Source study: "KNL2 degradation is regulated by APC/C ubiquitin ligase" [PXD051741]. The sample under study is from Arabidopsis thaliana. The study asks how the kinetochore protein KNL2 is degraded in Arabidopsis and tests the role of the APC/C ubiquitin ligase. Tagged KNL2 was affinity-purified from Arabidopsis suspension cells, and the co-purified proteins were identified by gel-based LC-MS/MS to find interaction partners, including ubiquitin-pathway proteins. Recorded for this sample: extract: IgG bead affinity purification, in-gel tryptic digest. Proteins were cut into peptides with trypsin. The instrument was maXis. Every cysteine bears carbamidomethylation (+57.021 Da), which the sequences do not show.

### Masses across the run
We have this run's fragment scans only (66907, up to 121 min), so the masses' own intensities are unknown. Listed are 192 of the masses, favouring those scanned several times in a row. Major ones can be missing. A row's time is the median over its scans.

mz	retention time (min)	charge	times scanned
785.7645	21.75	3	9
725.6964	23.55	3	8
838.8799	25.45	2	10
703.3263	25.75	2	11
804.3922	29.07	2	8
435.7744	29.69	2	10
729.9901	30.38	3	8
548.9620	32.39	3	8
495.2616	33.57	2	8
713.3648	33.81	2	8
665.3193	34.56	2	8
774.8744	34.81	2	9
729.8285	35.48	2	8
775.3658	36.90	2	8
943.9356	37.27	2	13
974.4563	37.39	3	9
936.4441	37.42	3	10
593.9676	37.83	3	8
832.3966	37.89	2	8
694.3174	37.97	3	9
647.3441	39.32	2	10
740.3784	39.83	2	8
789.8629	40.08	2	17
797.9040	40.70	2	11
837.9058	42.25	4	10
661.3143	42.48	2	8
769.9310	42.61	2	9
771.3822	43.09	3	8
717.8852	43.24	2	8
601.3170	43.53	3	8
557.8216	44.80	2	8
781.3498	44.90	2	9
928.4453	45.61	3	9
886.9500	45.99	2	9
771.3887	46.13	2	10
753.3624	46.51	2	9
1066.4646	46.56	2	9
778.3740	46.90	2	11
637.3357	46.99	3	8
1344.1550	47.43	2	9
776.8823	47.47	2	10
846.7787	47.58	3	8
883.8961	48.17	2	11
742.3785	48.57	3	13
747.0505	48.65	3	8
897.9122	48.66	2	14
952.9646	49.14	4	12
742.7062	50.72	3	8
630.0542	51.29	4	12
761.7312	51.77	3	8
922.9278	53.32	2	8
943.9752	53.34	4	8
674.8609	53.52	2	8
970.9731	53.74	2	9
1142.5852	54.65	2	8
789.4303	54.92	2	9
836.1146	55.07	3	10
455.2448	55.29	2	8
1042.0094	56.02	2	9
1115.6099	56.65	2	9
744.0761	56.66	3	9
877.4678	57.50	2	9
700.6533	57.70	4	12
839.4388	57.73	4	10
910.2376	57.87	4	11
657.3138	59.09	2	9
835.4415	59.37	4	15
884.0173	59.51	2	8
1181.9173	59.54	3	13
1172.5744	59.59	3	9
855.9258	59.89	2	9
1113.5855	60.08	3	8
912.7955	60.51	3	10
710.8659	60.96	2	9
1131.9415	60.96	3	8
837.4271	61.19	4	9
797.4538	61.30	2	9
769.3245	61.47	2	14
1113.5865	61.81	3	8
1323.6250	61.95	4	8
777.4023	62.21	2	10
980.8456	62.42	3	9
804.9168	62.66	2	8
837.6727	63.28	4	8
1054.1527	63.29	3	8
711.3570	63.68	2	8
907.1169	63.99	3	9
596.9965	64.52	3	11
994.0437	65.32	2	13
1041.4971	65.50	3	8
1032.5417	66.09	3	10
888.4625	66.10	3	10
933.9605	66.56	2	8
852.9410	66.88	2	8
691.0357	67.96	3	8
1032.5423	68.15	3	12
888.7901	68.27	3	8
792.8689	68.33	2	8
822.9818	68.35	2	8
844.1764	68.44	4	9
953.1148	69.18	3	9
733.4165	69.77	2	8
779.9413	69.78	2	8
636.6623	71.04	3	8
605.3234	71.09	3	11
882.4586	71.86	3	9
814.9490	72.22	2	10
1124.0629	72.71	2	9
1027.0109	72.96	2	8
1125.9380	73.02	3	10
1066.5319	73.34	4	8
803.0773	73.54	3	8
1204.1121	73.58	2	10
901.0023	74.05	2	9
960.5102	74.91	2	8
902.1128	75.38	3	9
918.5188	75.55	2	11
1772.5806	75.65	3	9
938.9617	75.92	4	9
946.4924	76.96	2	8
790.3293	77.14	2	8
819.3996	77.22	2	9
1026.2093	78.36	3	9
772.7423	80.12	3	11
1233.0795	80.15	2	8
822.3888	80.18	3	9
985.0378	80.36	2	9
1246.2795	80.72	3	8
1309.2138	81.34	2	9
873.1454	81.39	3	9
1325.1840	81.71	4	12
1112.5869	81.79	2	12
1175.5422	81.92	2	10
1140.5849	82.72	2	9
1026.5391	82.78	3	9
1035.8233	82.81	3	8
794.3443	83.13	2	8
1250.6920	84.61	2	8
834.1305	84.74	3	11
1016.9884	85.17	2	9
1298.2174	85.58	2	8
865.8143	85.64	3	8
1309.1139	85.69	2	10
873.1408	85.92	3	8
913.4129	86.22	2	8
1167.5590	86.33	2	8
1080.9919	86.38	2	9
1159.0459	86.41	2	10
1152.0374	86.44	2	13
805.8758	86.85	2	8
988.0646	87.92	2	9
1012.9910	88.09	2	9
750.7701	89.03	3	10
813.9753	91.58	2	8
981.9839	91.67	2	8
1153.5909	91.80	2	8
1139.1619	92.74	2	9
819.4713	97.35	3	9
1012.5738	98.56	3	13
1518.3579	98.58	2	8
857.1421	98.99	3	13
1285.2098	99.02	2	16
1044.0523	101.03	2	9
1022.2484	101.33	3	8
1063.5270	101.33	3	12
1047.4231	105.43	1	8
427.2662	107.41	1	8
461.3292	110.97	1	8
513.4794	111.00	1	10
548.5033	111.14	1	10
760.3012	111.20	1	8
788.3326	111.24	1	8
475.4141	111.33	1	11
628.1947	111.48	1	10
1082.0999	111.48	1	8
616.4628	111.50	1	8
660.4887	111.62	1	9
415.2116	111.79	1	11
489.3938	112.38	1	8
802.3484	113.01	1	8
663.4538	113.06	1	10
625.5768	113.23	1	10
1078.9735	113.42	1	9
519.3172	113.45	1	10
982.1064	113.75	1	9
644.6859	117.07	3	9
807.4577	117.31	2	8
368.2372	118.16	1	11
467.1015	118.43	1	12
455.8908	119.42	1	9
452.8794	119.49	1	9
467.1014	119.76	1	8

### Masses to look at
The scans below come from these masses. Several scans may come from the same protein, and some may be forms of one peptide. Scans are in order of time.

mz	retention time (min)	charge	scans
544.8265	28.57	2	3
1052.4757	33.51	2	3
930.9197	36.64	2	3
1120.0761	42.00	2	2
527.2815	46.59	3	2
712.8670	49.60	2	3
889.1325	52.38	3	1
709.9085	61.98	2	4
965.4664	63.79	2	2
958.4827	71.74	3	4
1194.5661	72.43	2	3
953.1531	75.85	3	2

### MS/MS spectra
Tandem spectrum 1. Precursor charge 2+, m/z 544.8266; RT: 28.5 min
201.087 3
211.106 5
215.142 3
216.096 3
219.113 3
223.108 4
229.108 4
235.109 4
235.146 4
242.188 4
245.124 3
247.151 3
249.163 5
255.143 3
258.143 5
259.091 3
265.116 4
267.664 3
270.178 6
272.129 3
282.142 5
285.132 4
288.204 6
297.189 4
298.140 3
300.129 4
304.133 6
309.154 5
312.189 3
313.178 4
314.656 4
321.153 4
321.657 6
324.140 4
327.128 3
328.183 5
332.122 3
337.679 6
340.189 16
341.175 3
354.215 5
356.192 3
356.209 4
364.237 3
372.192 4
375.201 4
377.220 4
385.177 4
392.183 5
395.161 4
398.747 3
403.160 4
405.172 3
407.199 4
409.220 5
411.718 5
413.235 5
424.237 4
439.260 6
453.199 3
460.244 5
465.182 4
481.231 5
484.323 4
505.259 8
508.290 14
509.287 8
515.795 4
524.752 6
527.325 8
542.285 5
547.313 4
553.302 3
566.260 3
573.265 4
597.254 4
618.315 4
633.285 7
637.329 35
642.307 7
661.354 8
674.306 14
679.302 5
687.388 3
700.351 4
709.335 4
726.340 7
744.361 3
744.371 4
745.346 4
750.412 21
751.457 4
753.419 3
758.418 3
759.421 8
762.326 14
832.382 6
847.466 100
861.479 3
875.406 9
Interpreted peaks: {"y(3) +AYR": 409.220, "y(4) +V": 508.290, "y(5) +E": 637.329, "y(6) +L": 750.412, "y(7) +P": 847.466, "y(7) 2+": 424.237, "b(2) +LK": 242.188, "y(2)-NH3": 321.153}
Top hit: LKPLEVAYR (almost certain, 99%)

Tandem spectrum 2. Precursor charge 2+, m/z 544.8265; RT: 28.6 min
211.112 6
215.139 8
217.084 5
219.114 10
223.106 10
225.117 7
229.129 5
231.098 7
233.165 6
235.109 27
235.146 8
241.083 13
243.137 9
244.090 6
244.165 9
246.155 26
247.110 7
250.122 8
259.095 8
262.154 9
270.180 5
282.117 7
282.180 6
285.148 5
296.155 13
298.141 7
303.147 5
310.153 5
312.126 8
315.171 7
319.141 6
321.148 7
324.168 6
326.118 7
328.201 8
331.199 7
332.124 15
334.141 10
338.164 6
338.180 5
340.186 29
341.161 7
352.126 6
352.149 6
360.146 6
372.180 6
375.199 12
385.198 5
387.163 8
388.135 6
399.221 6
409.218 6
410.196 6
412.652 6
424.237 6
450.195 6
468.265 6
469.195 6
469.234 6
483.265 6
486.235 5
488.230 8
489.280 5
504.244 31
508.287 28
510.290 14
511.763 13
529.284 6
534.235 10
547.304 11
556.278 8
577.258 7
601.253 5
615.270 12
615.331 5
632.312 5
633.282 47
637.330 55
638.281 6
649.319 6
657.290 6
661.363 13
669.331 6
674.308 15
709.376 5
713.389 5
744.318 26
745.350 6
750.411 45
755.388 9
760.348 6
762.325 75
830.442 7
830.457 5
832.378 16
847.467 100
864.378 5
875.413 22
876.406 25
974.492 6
Same precursor as scan 1 and at about the same time. The peaks in common include that scan's y(3), y(4), y(5), y(6), y(7) and y(7) 2+.
Interpreted peaks: {"y(2) +YR": 338.180, "y(3) +A": 409.218, "y(4) +V": 508.287, "y(5) +E": 637.330, "y(6) +L": 750.411, "y(7) +P": 847.467, "y(7) 2+": 424.237, "y(7)-NH3": 830.442, "b(5)-H2O 2+": 282.180, "int(PLE)": 340.186, "int(PLEVA)": 510.290}
Top hit: LKPLEVAYR (almost certain, 99%)

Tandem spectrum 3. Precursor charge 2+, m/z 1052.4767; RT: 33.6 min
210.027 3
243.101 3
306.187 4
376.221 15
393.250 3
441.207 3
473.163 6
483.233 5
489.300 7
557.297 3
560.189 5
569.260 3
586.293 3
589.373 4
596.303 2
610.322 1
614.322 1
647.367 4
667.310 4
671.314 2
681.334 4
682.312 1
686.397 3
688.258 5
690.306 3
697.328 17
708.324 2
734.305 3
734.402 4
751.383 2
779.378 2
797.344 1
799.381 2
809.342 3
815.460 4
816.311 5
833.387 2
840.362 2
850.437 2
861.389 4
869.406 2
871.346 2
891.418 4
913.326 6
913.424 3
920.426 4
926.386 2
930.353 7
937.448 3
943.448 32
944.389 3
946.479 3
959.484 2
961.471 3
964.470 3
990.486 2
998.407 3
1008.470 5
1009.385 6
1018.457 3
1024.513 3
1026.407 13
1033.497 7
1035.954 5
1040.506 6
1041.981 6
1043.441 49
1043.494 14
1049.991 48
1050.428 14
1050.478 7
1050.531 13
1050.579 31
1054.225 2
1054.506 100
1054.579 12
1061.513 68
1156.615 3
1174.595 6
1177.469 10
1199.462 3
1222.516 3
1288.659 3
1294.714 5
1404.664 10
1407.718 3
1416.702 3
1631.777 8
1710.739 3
Interpreted peaks: {"y(4)": 376.221, "y(5) +I": 489.300, "y(7) +AS": 647.367, "y(8) +S": 734.402, "y(10) +DD": 964.470, "y(11) +P": 1061.513, "y(12) +L": 1174.595, "y(13) +N": 1288.659, "y(14) +Q": 1416.702, "y(16) +SQ": 1631.777, "b(4)": 473.163, "b(5) +S": 560.189, "b(6) +Q": 688.258, "b(7) +Q": 816.311, "b(8) +N": 930.353, "b(9) +L": 1043.441, "y(11)-H2O": 1043.494, "b(8)-NH3": 913.326, "b(9)-NH3": 1026.407, "b(16)-H2O": 1710.739}
Top hit: NDDQSQQNLPDDSASIAASK (almost certain, 99%)

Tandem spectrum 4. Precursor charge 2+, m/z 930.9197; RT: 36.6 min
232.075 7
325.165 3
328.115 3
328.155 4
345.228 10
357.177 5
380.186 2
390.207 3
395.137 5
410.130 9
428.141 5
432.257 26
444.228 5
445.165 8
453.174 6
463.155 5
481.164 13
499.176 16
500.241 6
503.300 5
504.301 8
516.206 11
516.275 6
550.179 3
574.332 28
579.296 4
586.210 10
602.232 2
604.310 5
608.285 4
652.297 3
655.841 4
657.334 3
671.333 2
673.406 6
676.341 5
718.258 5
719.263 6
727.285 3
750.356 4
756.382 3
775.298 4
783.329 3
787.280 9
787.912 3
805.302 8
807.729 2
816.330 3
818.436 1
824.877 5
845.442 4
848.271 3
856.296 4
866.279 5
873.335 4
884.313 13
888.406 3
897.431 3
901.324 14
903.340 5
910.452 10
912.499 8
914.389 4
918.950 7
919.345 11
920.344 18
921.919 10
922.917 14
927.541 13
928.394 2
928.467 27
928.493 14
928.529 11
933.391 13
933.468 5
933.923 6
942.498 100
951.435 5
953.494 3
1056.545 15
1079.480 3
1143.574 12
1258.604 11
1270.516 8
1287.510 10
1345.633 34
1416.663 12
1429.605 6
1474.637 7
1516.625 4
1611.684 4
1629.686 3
Interpreted peaks: {"y(3) +IGR": 345.228, "y(4) +S": 432.257, "y(5) +A": 503.300, "y(6) +A": 574.332, "y(7) +V": 673.406, "y(9) +GD": 845.442, "y(10) +P": 942.498, "y(11) +N": 1056.545, "y(12) +S": 1143.574, "y(13) +D": 1258.604, "y(14) +S": 1345.633, "y(15) +A": 1416.663, "b(5)": 445.165, "b(6) +A": 516.206, "b(8) +SD": 718.258, "b(9) +S": 805.302, "b(10) +N": 919.345, "b(14)": 1287.510, "b(16) +AA": 1429.605, "b(17) +S": 1516.625, "b(18) +I": 1629.686, "y(16)-H2O 2+": 750.356, "b(5)-NH3": 428.141, "b(6)-NH3": 499.176, "b(7)-NH3": 586.210, "b(9)-H2O": 787.280, "b(10)-H2O": 901.324, "b(18)-H2O": 1611.684, "parent-H2O 2+": 921.919, "int(DVAA)": 357.177}
Top hit: GNDGTASDSNPGDVAASIGR (almost certain, 99%)

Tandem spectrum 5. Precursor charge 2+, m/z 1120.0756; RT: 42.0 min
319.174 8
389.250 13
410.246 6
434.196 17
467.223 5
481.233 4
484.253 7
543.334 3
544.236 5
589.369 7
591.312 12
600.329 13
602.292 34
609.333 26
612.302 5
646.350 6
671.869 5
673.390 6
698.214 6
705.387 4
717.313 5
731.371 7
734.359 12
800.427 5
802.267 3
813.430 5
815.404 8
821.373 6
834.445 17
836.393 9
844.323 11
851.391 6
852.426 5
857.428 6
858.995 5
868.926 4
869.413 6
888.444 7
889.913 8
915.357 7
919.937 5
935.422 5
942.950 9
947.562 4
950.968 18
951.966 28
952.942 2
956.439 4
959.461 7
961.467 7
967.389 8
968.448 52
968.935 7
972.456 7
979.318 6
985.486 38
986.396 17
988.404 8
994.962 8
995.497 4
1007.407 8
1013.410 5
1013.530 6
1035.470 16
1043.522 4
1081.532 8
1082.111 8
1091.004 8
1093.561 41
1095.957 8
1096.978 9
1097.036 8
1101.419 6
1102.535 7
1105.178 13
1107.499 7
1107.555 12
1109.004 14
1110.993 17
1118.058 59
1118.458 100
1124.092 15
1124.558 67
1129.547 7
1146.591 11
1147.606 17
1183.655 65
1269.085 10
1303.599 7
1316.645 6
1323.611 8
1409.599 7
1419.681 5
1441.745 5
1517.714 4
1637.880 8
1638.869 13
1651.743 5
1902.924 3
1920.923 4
Interpreted peaks: {"y(3) +GSR": 319.174, "y(4) +N[Deamidated]": 434.196, "y(6) +PA": 602.292, "y(11)": 1093.561, "y(19) 2+": 985.486, "b(6)": 609.333, "b(8) +PQ": 834.445, "b(11) +PSQ": 1146.591, "b(16)": 1637.880, "b(11)-NH3": 1129.547}
Top hit: VGIPNQPQPSQPPSPIPAN[Deamidated]GSR (more likely than not, 70%)

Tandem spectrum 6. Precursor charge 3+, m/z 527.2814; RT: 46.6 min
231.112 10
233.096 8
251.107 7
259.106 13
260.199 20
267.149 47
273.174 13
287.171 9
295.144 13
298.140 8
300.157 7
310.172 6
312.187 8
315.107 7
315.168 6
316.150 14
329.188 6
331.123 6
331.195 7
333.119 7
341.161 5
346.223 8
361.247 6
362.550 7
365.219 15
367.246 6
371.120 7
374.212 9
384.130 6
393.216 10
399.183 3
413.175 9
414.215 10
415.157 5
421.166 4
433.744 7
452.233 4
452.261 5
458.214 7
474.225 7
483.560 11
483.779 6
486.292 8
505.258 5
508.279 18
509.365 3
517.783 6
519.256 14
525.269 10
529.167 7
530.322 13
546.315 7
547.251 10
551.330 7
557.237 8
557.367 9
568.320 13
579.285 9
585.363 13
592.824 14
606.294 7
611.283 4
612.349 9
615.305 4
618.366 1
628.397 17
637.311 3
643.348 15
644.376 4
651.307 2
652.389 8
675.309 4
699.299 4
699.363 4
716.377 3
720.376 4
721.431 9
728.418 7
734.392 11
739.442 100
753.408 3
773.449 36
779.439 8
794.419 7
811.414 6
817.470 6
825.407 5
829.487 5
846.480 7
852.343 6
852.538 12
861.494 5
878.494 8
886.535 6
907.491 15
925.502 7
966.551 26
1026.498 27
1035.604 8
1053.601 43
Interpreted peaks: {"y(2) +LK": 260.199, "y(4) +PE": 486.292, "y(6) +PR": 739.442, "y(7) +L": 852.538, "y(9) +SN": 1053.601, "y(10) 2+ +M": 592.824, "y(11) 2+ +T": 643.348, "b(2) +FF": 295.144, "y(6)-H2O": 721.431, "y(9)-H2O": 1035.604, "a(2)": 267.149, "int(SNL)": 315.168, "int(LPR)": 367.246}
Top hit: FFTMSNLPRPELK (almost certain, 99%)

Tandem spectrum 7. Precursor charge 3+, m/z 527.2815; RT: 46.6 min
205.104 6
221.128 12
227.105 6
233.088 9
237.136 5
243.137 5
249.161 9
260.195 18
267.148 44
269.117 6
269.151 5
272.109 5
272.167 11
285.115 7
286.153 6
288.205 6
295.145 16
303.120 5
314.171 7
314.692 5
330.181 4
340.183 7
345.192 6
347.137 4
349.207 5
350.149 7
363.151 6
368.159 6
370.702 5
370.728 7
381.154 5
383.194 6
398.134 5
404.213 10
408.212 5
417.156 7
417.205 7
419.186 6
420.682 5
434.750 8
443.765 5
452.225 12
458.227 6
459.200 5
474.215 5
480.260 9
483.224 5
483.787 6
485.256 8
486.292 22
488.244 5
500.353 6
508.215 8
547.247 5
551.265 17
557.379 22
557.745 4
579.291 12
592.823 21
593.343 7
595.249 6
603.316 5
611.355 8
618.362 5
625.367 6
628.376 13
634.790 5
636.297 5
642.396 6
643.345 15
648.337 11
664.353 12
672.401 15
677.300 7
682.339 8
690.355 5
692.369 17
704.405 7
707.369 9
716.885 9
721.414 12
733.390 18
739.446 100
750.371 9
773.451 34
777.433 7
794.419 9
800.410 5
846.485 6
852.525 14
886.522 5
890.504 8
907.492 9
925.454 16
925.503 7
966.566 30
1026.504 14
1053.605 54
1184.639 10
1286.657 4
Same precursor as scan 6 and at about the same time. The peaks in common include that scan's b(2), y(2), y(4), y(6), y(7), y(9), y(10) 2+ and y(11) 2+.
Interpreted peaks: {"y(2) +LK": 260.195, "y(4) +PE": 486.292, "y(5) +R": 642.396, "y(6) +P": 739.446, "y(7) +L": 852.525, "y(8) +N": 966.566, "y(8) 2+": 483.787, "y(9) +S": 1053.605, "y(10) +M": 1184.639, "y(10) 2+": 592.823, "y(11) 2+ +T": 643.345, "y(12) 2+ +F": 716.885, "b(2) +FF": 295.145, "y(5)-NH3": 625.367, "a(2)": 267.148, "int(PEL)": 340.183}
Top hit: FFTMSNLPRPELK (almost certain, 99%)

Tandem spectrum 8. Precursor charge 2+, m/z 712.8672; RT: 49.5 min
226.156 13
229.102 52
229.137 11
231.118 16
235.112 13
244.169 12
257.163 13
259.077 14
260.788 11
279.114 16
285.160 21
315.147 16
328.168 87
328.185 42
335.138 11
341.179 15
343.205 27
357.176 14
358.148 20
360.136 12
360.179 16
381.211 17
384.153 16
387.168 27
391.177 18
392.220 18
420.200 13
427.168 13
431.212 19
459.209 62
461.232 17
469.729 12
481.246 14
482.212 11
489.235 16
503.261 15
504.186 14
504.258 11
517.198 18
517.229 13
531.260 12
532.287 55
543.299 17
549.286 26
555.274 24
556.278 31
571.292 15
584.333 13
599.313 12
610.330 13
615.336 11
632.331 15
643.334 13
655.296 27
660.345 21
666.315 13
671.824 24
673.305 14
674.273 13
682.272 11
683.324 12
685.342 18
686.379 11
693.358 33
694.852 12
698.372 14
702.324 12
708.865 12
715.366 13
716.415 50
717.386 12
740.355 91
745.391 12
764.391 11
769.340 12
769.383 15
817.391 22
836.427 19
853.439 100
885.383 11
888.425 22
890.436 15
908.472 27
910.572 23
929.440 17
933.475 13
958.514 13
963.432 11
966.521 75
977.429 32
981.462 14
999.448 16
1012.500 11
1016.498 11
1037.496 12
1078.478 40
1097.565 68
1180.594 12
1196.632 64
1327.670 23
Interpreted peaks: {"y(5)": 555.274, "y(7) +GQ": 740.355, "y(8) +L": 853.439, "y(9) +L": 966.521, "y(10) +M": 1097.565, "y(10) 2+": 549.286, "y(11) +V": 1196.632, "y(12) +M": 1327.670, "b(2) +PM": 229.102, "b(3) +V": 328.168, "b(4) +M": 459.209, "y(6)-NH3": 666.315, "b(9)-NH3": 1016.498, "a(4)": 431.212}
Top hit: PMVMLLGQYSTGK (almost certain, 99%)

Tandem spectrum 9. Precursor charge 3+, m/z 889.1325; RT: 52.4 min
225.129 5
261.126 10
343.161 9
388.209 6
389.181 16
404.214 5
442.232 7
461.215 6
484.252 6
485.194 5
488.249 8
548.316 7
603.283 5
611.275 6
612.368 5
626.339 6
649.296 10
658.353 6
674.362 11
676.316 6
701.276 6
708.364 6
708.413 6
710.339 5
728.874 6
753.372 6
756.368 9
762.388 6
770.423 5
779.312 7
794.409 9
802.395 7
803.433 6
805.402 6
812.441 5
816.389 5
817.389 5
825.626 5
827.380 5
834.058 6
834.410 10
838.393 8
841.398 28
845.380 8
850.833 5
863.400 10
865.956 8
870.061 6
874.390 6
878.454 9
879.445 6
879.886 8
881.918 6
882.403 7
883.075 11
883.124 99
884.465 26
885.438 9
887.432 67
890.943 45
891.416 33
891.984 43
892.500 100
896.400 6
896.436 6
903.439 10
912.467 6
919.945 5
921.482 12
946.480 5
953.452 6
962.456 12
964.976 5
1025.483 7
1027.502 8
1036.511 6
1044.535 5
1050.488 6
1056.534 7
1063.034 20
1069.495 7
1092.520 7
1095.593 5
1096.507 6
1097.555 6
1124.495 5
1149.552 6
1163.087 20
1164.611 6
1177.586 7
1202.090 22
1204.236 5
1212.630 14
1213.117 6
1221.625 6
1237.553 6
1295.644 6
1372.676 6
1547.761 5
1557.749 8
Interpreted peaks: {"y(6)": 710.339, "y(15) 2+": 884.465, "y(18) 2+ +QTG": 1027.502, "y(19) 2+ +A": 1063.034, "y(21) 2+ +SL": 1163.087, "y(22) 2+ +V": 1212.630, "b(6)": 612.368, "b(11)": 1164.611, "y(7)-H2O": 805.402, "b(13)-NH3 2+": 674.362, "b(22)-H2O 2+": 1177.586, "parent-H2O 3+": 883.124}
Top hit: QLVSLAQTGHEISHEVLISDVDFK (less likely, 30%)

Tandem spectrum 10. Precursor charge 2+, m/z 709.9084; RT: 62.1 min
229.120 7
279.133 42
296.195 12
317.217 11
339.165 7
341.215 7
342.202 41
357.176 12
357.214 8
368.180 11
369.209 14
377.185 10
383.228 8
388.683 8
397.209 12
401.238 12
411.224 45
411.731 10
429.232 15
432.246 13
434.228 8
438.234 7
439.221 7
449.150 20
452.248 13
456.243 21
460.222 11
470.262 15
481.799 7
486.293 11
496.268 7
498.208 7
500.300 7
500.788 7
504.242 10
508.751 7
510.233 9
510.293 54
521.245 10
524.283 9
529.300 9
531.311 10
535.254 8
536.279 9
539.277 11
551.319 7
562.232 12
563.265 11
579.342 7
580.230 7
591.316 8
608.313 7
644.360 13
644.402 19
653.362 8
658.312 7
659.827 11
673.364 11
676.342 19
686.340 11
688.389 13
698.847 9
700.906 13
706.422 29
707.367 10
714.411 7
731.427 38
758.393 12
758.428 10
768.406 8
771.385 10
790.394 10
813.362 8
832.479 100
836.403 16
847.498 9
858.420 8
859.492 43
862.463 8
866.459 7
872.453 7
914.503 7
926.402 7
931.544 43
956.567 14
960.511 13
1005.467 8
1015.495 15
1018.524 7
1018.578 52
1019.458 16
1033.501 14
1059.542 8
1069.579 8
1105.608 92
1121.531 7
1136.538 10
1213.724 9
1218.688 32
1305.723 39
Interpreted peaks: {"y(3) +GLK": 317.217, "y(4) +D": 432.246, "y(5) +V": 531.311, "y(6) +I": 644.402, "y(7) +S": 731.427, "y(8) +T": 832.479, "y(9) +V": 931.544, "y(10) +S": 1018.578, "y(11) +S": 1105.608, "y(12) +L": 1218.688, "y(13) +S": 1305.723, "y(13) 2+": 653.362, "b(4)": 401.238, "b(7) +SVT": 688.389, "y(7)-NH3": 714.411, "y(7)-H2O 2+": 357.214, "y(10)-H2O 2+": 500.788, "y(13)-H2O 2+": 644.360, "b(3)-H2O": 296.195, "b(4)-H2O": 383.228, "b(5)-H2O": 470.262, "parent-H2O 2+": 700.906}
Top hit: ISLSSVTSIVDGLK (almost certain, 99%)

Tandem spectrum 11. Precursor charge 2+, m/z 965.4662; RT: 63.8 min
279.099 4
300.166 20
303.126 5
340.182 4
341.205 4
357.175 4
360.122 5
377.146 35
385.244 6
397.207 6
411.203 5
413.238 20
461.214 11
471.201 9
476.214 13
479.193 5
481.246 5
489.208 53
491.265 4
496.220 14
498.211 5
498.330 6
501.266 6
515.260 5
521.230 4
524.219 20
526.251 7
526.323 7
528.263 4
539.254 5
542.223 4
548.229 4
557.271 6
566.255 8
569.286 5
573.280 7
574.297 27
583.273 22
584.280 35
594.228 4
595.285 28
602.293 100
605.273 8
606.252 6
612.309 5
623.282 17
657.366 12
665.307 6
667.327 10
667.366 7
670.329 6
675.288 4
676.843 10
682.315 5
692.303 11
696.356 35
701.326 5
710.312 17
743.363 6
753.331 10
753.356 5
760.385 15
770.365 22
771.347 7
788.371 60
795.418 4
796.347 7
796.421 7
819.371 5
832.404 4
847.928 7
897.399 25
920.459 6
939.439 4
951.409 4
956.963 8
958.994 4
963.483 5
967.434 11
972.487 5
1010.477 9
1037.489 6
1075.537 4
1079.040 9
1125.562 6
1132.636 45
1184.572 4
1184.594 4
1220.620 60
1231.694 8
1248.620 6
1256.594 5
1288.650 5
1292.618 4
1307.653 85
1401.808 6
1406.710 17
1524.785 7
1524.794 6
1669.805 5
Interpreted peaks: {"y(6)": 682.315, "y(7) +N": 796.347, "y(8) +T": 897.399, "y(9) +L": 1010.477, "y(11) +PL": 1220.620, "y(12) +S": 1307.653, "y(13) +V": 1406.710, "b(3) +FND": 377.146, "b(4) +F": 524.219, "b(5) +V": 623.282, "b(6) +S": 710.312, "b(8) +PL": 920.459, "b(11) +LTN": 1248.620, "y(11)-NH3 2+": 602.293, "b(3)-NH3": 360.122, "b(5)-H2O": 605.273, "b(5)-NH3": 606.252, "b(6)-H2O": 692.303, "a(4)": 496.220, "a(5)": 595.285, "parent-NH3 2+": 956.963, "int(NDFV)": 476.214}
Top hit: FNDFVSPLLTNSDFDAK (almost certain, 99%)

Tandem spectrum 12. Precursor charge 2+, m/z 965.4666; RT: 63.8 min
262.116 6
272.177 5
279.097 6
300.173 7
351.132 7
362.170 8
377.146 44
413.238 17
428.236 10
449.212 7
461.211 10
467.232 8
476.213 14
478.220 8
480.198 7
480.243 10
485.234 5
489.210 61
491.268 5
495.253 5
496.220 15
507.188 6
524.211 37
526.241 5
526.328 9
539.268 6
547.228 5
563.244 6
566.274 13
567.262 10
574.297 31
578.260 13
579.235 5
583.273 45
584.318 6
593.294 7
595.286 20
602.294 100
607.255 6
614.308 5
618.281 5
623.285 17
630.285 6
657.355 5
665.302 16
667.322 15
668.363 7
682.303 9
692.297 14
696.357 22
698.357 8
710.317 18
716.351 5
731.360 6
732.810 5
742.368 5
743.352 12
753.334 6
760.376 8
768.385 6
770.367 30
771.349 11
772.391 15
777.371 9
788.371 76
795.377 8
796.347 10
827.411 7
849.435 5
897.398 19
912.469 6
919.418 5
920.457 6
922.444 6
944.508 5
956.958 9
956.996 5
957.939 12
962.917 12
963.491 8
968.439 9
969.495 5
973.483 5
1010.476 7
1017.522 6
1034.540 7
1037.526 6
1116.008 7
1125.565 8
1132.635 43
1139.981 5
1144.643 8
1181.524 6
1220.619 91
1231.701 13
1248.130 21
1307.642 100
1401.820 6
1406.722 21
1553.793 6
The same precursor as scan 11 and at about the same time. Shared peaks include that scan's b(8), y(6), y(7), y(8), y(9), y(11), y(12) and y(13).
Interpreted peaks: {"y(4)": 480.243, "y(6) +SD": 682.303, "y(7) +N": 796.347, "y(8) +T": 897.398, "y(9) +L": 1010.476, "y(11) +PL": 1220.619, "y(12) +S": 1307.642, "y(13) +V": 1406.722, "y(14) +F": 1553.793, "b(2) +FN": 262.116, "b(3) +D": 377.146, "b(4) +F": 524.211, "b(5) +V": 623.285, "b(6) +S": 710.317, "b(8) +PL": 920.457, "y(11)-NH3 2+": 602.294, "y(14)-H2O 2+": 768.385, "b(4)-NH3": 507.188, "b(6)-H2O": 692.297, "a(4)": 496.220, "a(5)": 595.286, "parent-NH3 2+": 956.958, "int(DFV)": 362.170, "int(NDFV)": 476.213}
Top hit: FNDFVSPLLTNSDFDAK (almost certain, 99%)

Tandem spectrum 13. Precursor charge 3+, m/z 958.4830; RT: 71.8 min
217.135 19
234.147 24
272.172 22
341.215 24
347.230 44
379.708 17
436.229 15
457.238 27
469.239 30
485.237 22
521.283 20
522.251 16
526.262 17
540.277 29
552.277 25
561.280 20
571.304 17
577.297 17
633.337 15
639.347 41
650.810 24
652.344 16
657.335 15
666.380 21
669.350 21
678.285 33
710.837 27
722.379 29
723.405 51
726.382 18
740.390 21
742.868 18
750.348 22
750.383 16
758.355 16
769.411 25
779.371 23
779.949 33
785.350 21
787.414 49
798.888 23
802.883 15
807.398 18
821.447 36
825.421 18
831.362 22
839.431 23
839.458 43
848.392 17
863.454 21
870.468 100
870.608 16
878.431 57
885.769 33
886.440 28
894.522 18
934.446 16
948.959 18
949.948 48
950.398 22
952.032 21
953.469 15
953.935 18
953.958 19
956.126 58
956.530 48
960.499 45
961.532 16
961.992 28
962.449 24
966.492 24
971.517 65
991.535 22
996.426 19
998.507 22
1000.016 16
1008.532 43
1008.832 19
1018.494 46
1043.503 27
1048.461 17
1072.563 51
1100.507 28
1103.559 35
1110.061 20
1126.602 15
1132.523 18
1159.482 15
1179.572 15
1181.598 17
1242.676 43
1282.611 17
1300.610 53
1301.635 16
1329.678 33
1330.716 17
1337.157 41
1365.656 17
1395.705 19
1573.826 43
Interpreted peaks: {"y(2) +SK": 234.147, "y(3) +L": 347.230, "y(6) +TAF": 666.380, "y(7) +G": 723.405, "y(8) +F": 870.468, "y(9) +T": 971.517, "y(10) +T": 1072.563, "y(12) +GL": 1242.676, "y(13) +S": 1329.678, "y(15) +PF": 1573.826, "y(15) 2+": 787.414, "y(18) 2+ +ADM[Oxidation]": 953.958, "y(26) 2+": 1337.157, "b(5)": 469.239, "b(7) +TV": 669.350, "b(8) +A": 740.390, "b(9) +V": 839.458, "b(13)": 1300.610, "b(6)-H2O": 552.277, "b(8)-H2O": 722.379, "b(9)-H2O": 821.447, "b(13)-H2O": 1282.611, "int(PGNTVA)": 540.277}
Top hit: SIPGNTVAVQADM[Oxidation]PFSGLTTFGTAFLSK (almost certain, 99%)

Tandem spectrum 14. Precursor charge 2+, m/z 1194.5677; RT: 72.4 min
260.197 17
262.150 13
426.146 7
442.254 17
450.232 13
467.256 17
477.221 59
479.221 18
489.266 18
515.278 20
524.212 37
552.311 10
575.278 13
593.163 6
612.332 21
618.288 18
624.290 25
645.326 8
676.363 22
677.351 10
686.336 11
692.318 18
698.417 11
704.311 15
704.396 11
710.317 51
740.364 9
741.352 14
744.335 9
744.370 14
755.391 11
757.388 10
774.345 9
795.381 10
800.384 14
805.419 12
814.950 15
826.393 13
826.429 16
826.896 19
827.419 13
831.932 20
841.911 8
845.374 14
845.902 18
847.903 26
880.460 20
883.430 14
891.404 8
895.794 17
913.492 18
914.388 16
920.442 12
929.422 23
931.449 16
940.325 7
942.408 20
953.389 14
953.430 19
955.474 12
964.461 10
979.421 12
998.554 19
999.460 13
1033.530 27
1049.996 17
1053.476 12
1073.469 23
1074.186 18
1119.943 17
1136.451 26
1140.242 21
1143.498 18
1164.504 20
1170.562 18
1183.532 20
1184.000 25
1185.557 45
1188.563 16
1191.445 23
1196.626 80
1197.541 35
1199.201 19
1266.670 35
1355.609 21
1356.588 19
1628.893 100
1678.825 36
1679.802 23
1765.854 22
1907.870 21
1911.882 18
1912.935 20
Compared with scan 12, the neutral mass is about 458.20 Da heavier. Recurring here: that scan's b(4), b(6) and b(8). Moved by the same mass: that scan's y(8) to 1355.609 (y(12) here), y(11) to 1678.825 (y(15) here), y(12) to 1765.854 (y(16) here).
Interpreted peaks: {"y(4)": 477.221, "y(6) +AK": 676.363, "y(9) +DFD": 1053.476, "y(12) +TNS": 1355.609, "y(15) +PLL": 1678.825, "y(16) +S": 1765.854, "y(16) 2+": 883.430, "b(4)": 524.212, "b(6) +VS": 710.317, "b(8) +PL": 920.442, "b(9) +L": 1033.530, "b(17)": 1911.882, "y(7)-NH3": 774.345, "parent-H2O 2+": 1185.557}
Top hit: FNDFVSPLLTNSDFDAKPMVM (highly likely, 90%)

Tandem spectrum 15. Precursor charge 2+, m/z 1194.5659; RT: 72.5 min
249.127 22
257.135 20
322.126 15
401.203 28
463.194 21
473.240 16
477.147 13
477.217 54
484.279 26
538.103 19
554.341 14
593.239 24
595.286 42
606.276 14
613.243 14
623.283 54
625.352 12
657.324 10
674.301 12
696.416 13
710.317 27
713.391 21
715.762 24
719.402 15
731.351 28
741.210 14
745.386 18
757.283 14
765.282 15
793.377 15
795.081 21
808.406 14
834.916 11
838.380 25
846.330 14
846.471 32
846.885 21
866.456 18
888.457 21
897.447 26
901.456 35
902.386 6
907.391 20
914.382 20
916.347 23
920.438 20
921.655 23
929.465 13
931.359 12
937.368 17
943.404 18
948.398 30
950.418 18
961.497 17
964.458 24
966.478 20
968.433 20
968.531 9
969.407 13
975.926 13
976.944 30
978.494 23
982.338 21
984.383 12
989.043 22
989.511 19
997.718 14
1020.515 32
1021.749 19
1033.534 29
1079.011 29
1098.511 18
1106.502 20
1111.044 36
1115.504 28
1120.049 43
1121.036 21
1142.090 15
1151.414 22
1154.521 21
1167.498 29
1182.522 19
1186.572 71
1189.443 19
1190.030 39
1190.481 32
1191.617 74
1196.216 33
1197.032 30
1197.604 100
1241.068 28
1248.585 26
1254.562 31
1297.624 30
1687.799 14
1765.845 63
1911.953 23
The same precursor as scan 14 and at about the same time. Shared peaks include that scan's b(6), b(8), b(9), y(4) and y(16).
Interpreted peaks: {"y(2) +VM": 249.127, "y(4) +PM": 477.217, "y(11)": 1254.562, "y(16)": 1765.845, "y(20) 2+": 1121.036, "b(5)": 623.283, "b(6) +S": 710.317, "b(8) +PL": 920.438, "b(9) +L": 1033.534, "b(20) 2+": 1120.049, "b(20)-H2O 2+": 1111.044, "a(5)": 595.286}
Top hit: FNDFVSPLLTNSDFDAKPMVM (more likely than not, 65%)

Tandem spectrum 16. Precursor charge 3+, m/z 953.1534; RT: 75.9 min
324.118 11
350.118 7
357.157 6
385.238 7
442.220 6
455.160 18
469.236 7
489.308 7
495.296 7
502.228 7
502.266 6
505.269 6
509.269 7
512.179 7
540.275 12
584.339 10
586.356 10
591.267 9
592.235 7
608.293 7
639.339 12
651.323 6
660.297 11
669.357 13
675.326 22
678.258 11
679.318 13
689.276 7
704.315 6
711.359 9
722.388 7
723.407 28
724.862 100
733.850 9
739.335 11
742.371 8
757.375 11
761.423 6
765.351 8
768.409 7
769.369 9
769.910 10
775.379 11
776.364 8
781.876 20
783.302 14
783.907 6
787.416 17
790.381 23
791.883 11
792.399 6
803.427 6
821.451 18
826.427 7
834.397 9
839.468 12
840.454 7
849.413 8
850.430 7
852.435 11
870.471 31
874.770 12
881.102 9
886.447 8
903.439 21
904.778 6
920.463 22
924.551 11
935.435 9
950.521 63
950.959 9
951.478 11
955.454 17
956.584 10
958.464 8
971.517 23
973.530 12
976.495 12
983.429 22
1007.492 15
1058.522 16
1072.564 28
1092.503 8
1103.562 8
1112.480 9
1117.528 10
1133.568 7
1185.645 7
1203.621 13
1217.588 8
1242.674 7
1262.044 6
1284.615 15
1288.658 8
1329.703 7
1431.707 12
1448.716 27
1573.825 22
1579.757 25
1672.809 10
Compared with scan 13, this peptide measures about 15.99 Da lighter. The peaks in common include that scan's y(7), y(8), y(9), y(10), y(12), y(13), y(15) and y(15) 2+. Moved by the same mass: scan 13's b(13) to 1284.615.
Interpreted peaks: {"y(7)": 723.407, "y(8) +F": 870.471, "y(9) +T": 971.517, "y(10) +T": 1072.564, "y(11) +L": 1185.645, "y(12) +G": 1242.674, "y(13) +S": 1329.703, "y(15) +PF": 1573.825, "y(15) 2+": 787.416, "y(26) 3+": 886.447, "b(5)": 469.236, "b(7) +TV": 669.357, "b(9) +AV": 839.468, "b(13)": 1284.615, "b(17)": 1672.809, "b(8)-H2O": 722.388, "b(9)-H2O": 821.451}
Top hit: SIPGNTVAVQADMPFSGLTTFGTAFLSK (highly likely, 90%)
Another precursor seems to contribute: FFANQALQSIDNVMMSS/2 at m/z 951.94, with y(4) 455.160, b(6) 679.318, y(7) 783.302, b(7) 792.399, b(8) 920.463, b(9) 1007.492, b(13) 1448.716, b(14) 1579.757

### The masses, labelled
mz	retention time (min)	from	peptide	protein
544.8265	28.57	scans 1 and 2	LKPLEVAYR	EHD1
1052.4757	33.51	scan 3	NDDQSQQNLPDDSASIAASK	Similarity to transcription regulator (Q9FK48)
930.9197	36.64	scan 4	GNDGTASDSNPGDVAASIGR	Similarity to transcription regulator (Q9FK48)
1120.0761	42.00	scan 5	VGIPNQPQPSQPPSPIPAN[Deamidated]GSR (uncertain)	Similarity to transcription regulator (Q9FK48), if the peptide is right
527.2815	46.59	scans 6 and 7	FFTMSNLPRPELK	EHD1
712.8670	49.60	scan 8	PMVMLLGQYSTGK	EHD1 (or a close relative)
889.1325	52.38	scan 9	QLVSLAQTGHEISHEVLISDVDFK (only a guess)	EHD1, if the peptide is right
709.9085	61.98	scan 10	ISLSSVTSIVDGLK	EHD1
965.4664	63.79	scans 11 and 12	FNDFVSPLLTNSDFDAK	EHD1
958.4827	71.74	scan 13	SIPGNTVAVQADM[Oxidation]PFSGLTTFGTAFLSK	EHD1
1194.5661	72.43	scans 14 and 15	FNDFVSPLLTNSDFDAKPMVM	EHD1
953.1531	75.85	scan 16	SIPGNTVAVQADMPFSGLTTFGTAFLSK	EHD1

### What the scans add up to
- Scans 1, 2, 6, 7, 8, 10, 11, 12, 13, 14 and 16: 7 peptides of EH domain-containing protein 1 (EHD1, Q94CF0). These scans cover residues 42-54, 152-165, 172-210 and 247-274 of its 545 residues. 1 of the peptides could also come from a close relative. Scans 9 and 15 may belong here too.
- Scans 3 and 4: 2 peptides of Similarity to transcription regulator (Q9FK48). These scans cover residues 444-463 and 624-643 of its 889 residues. Scan 5 may belong here too.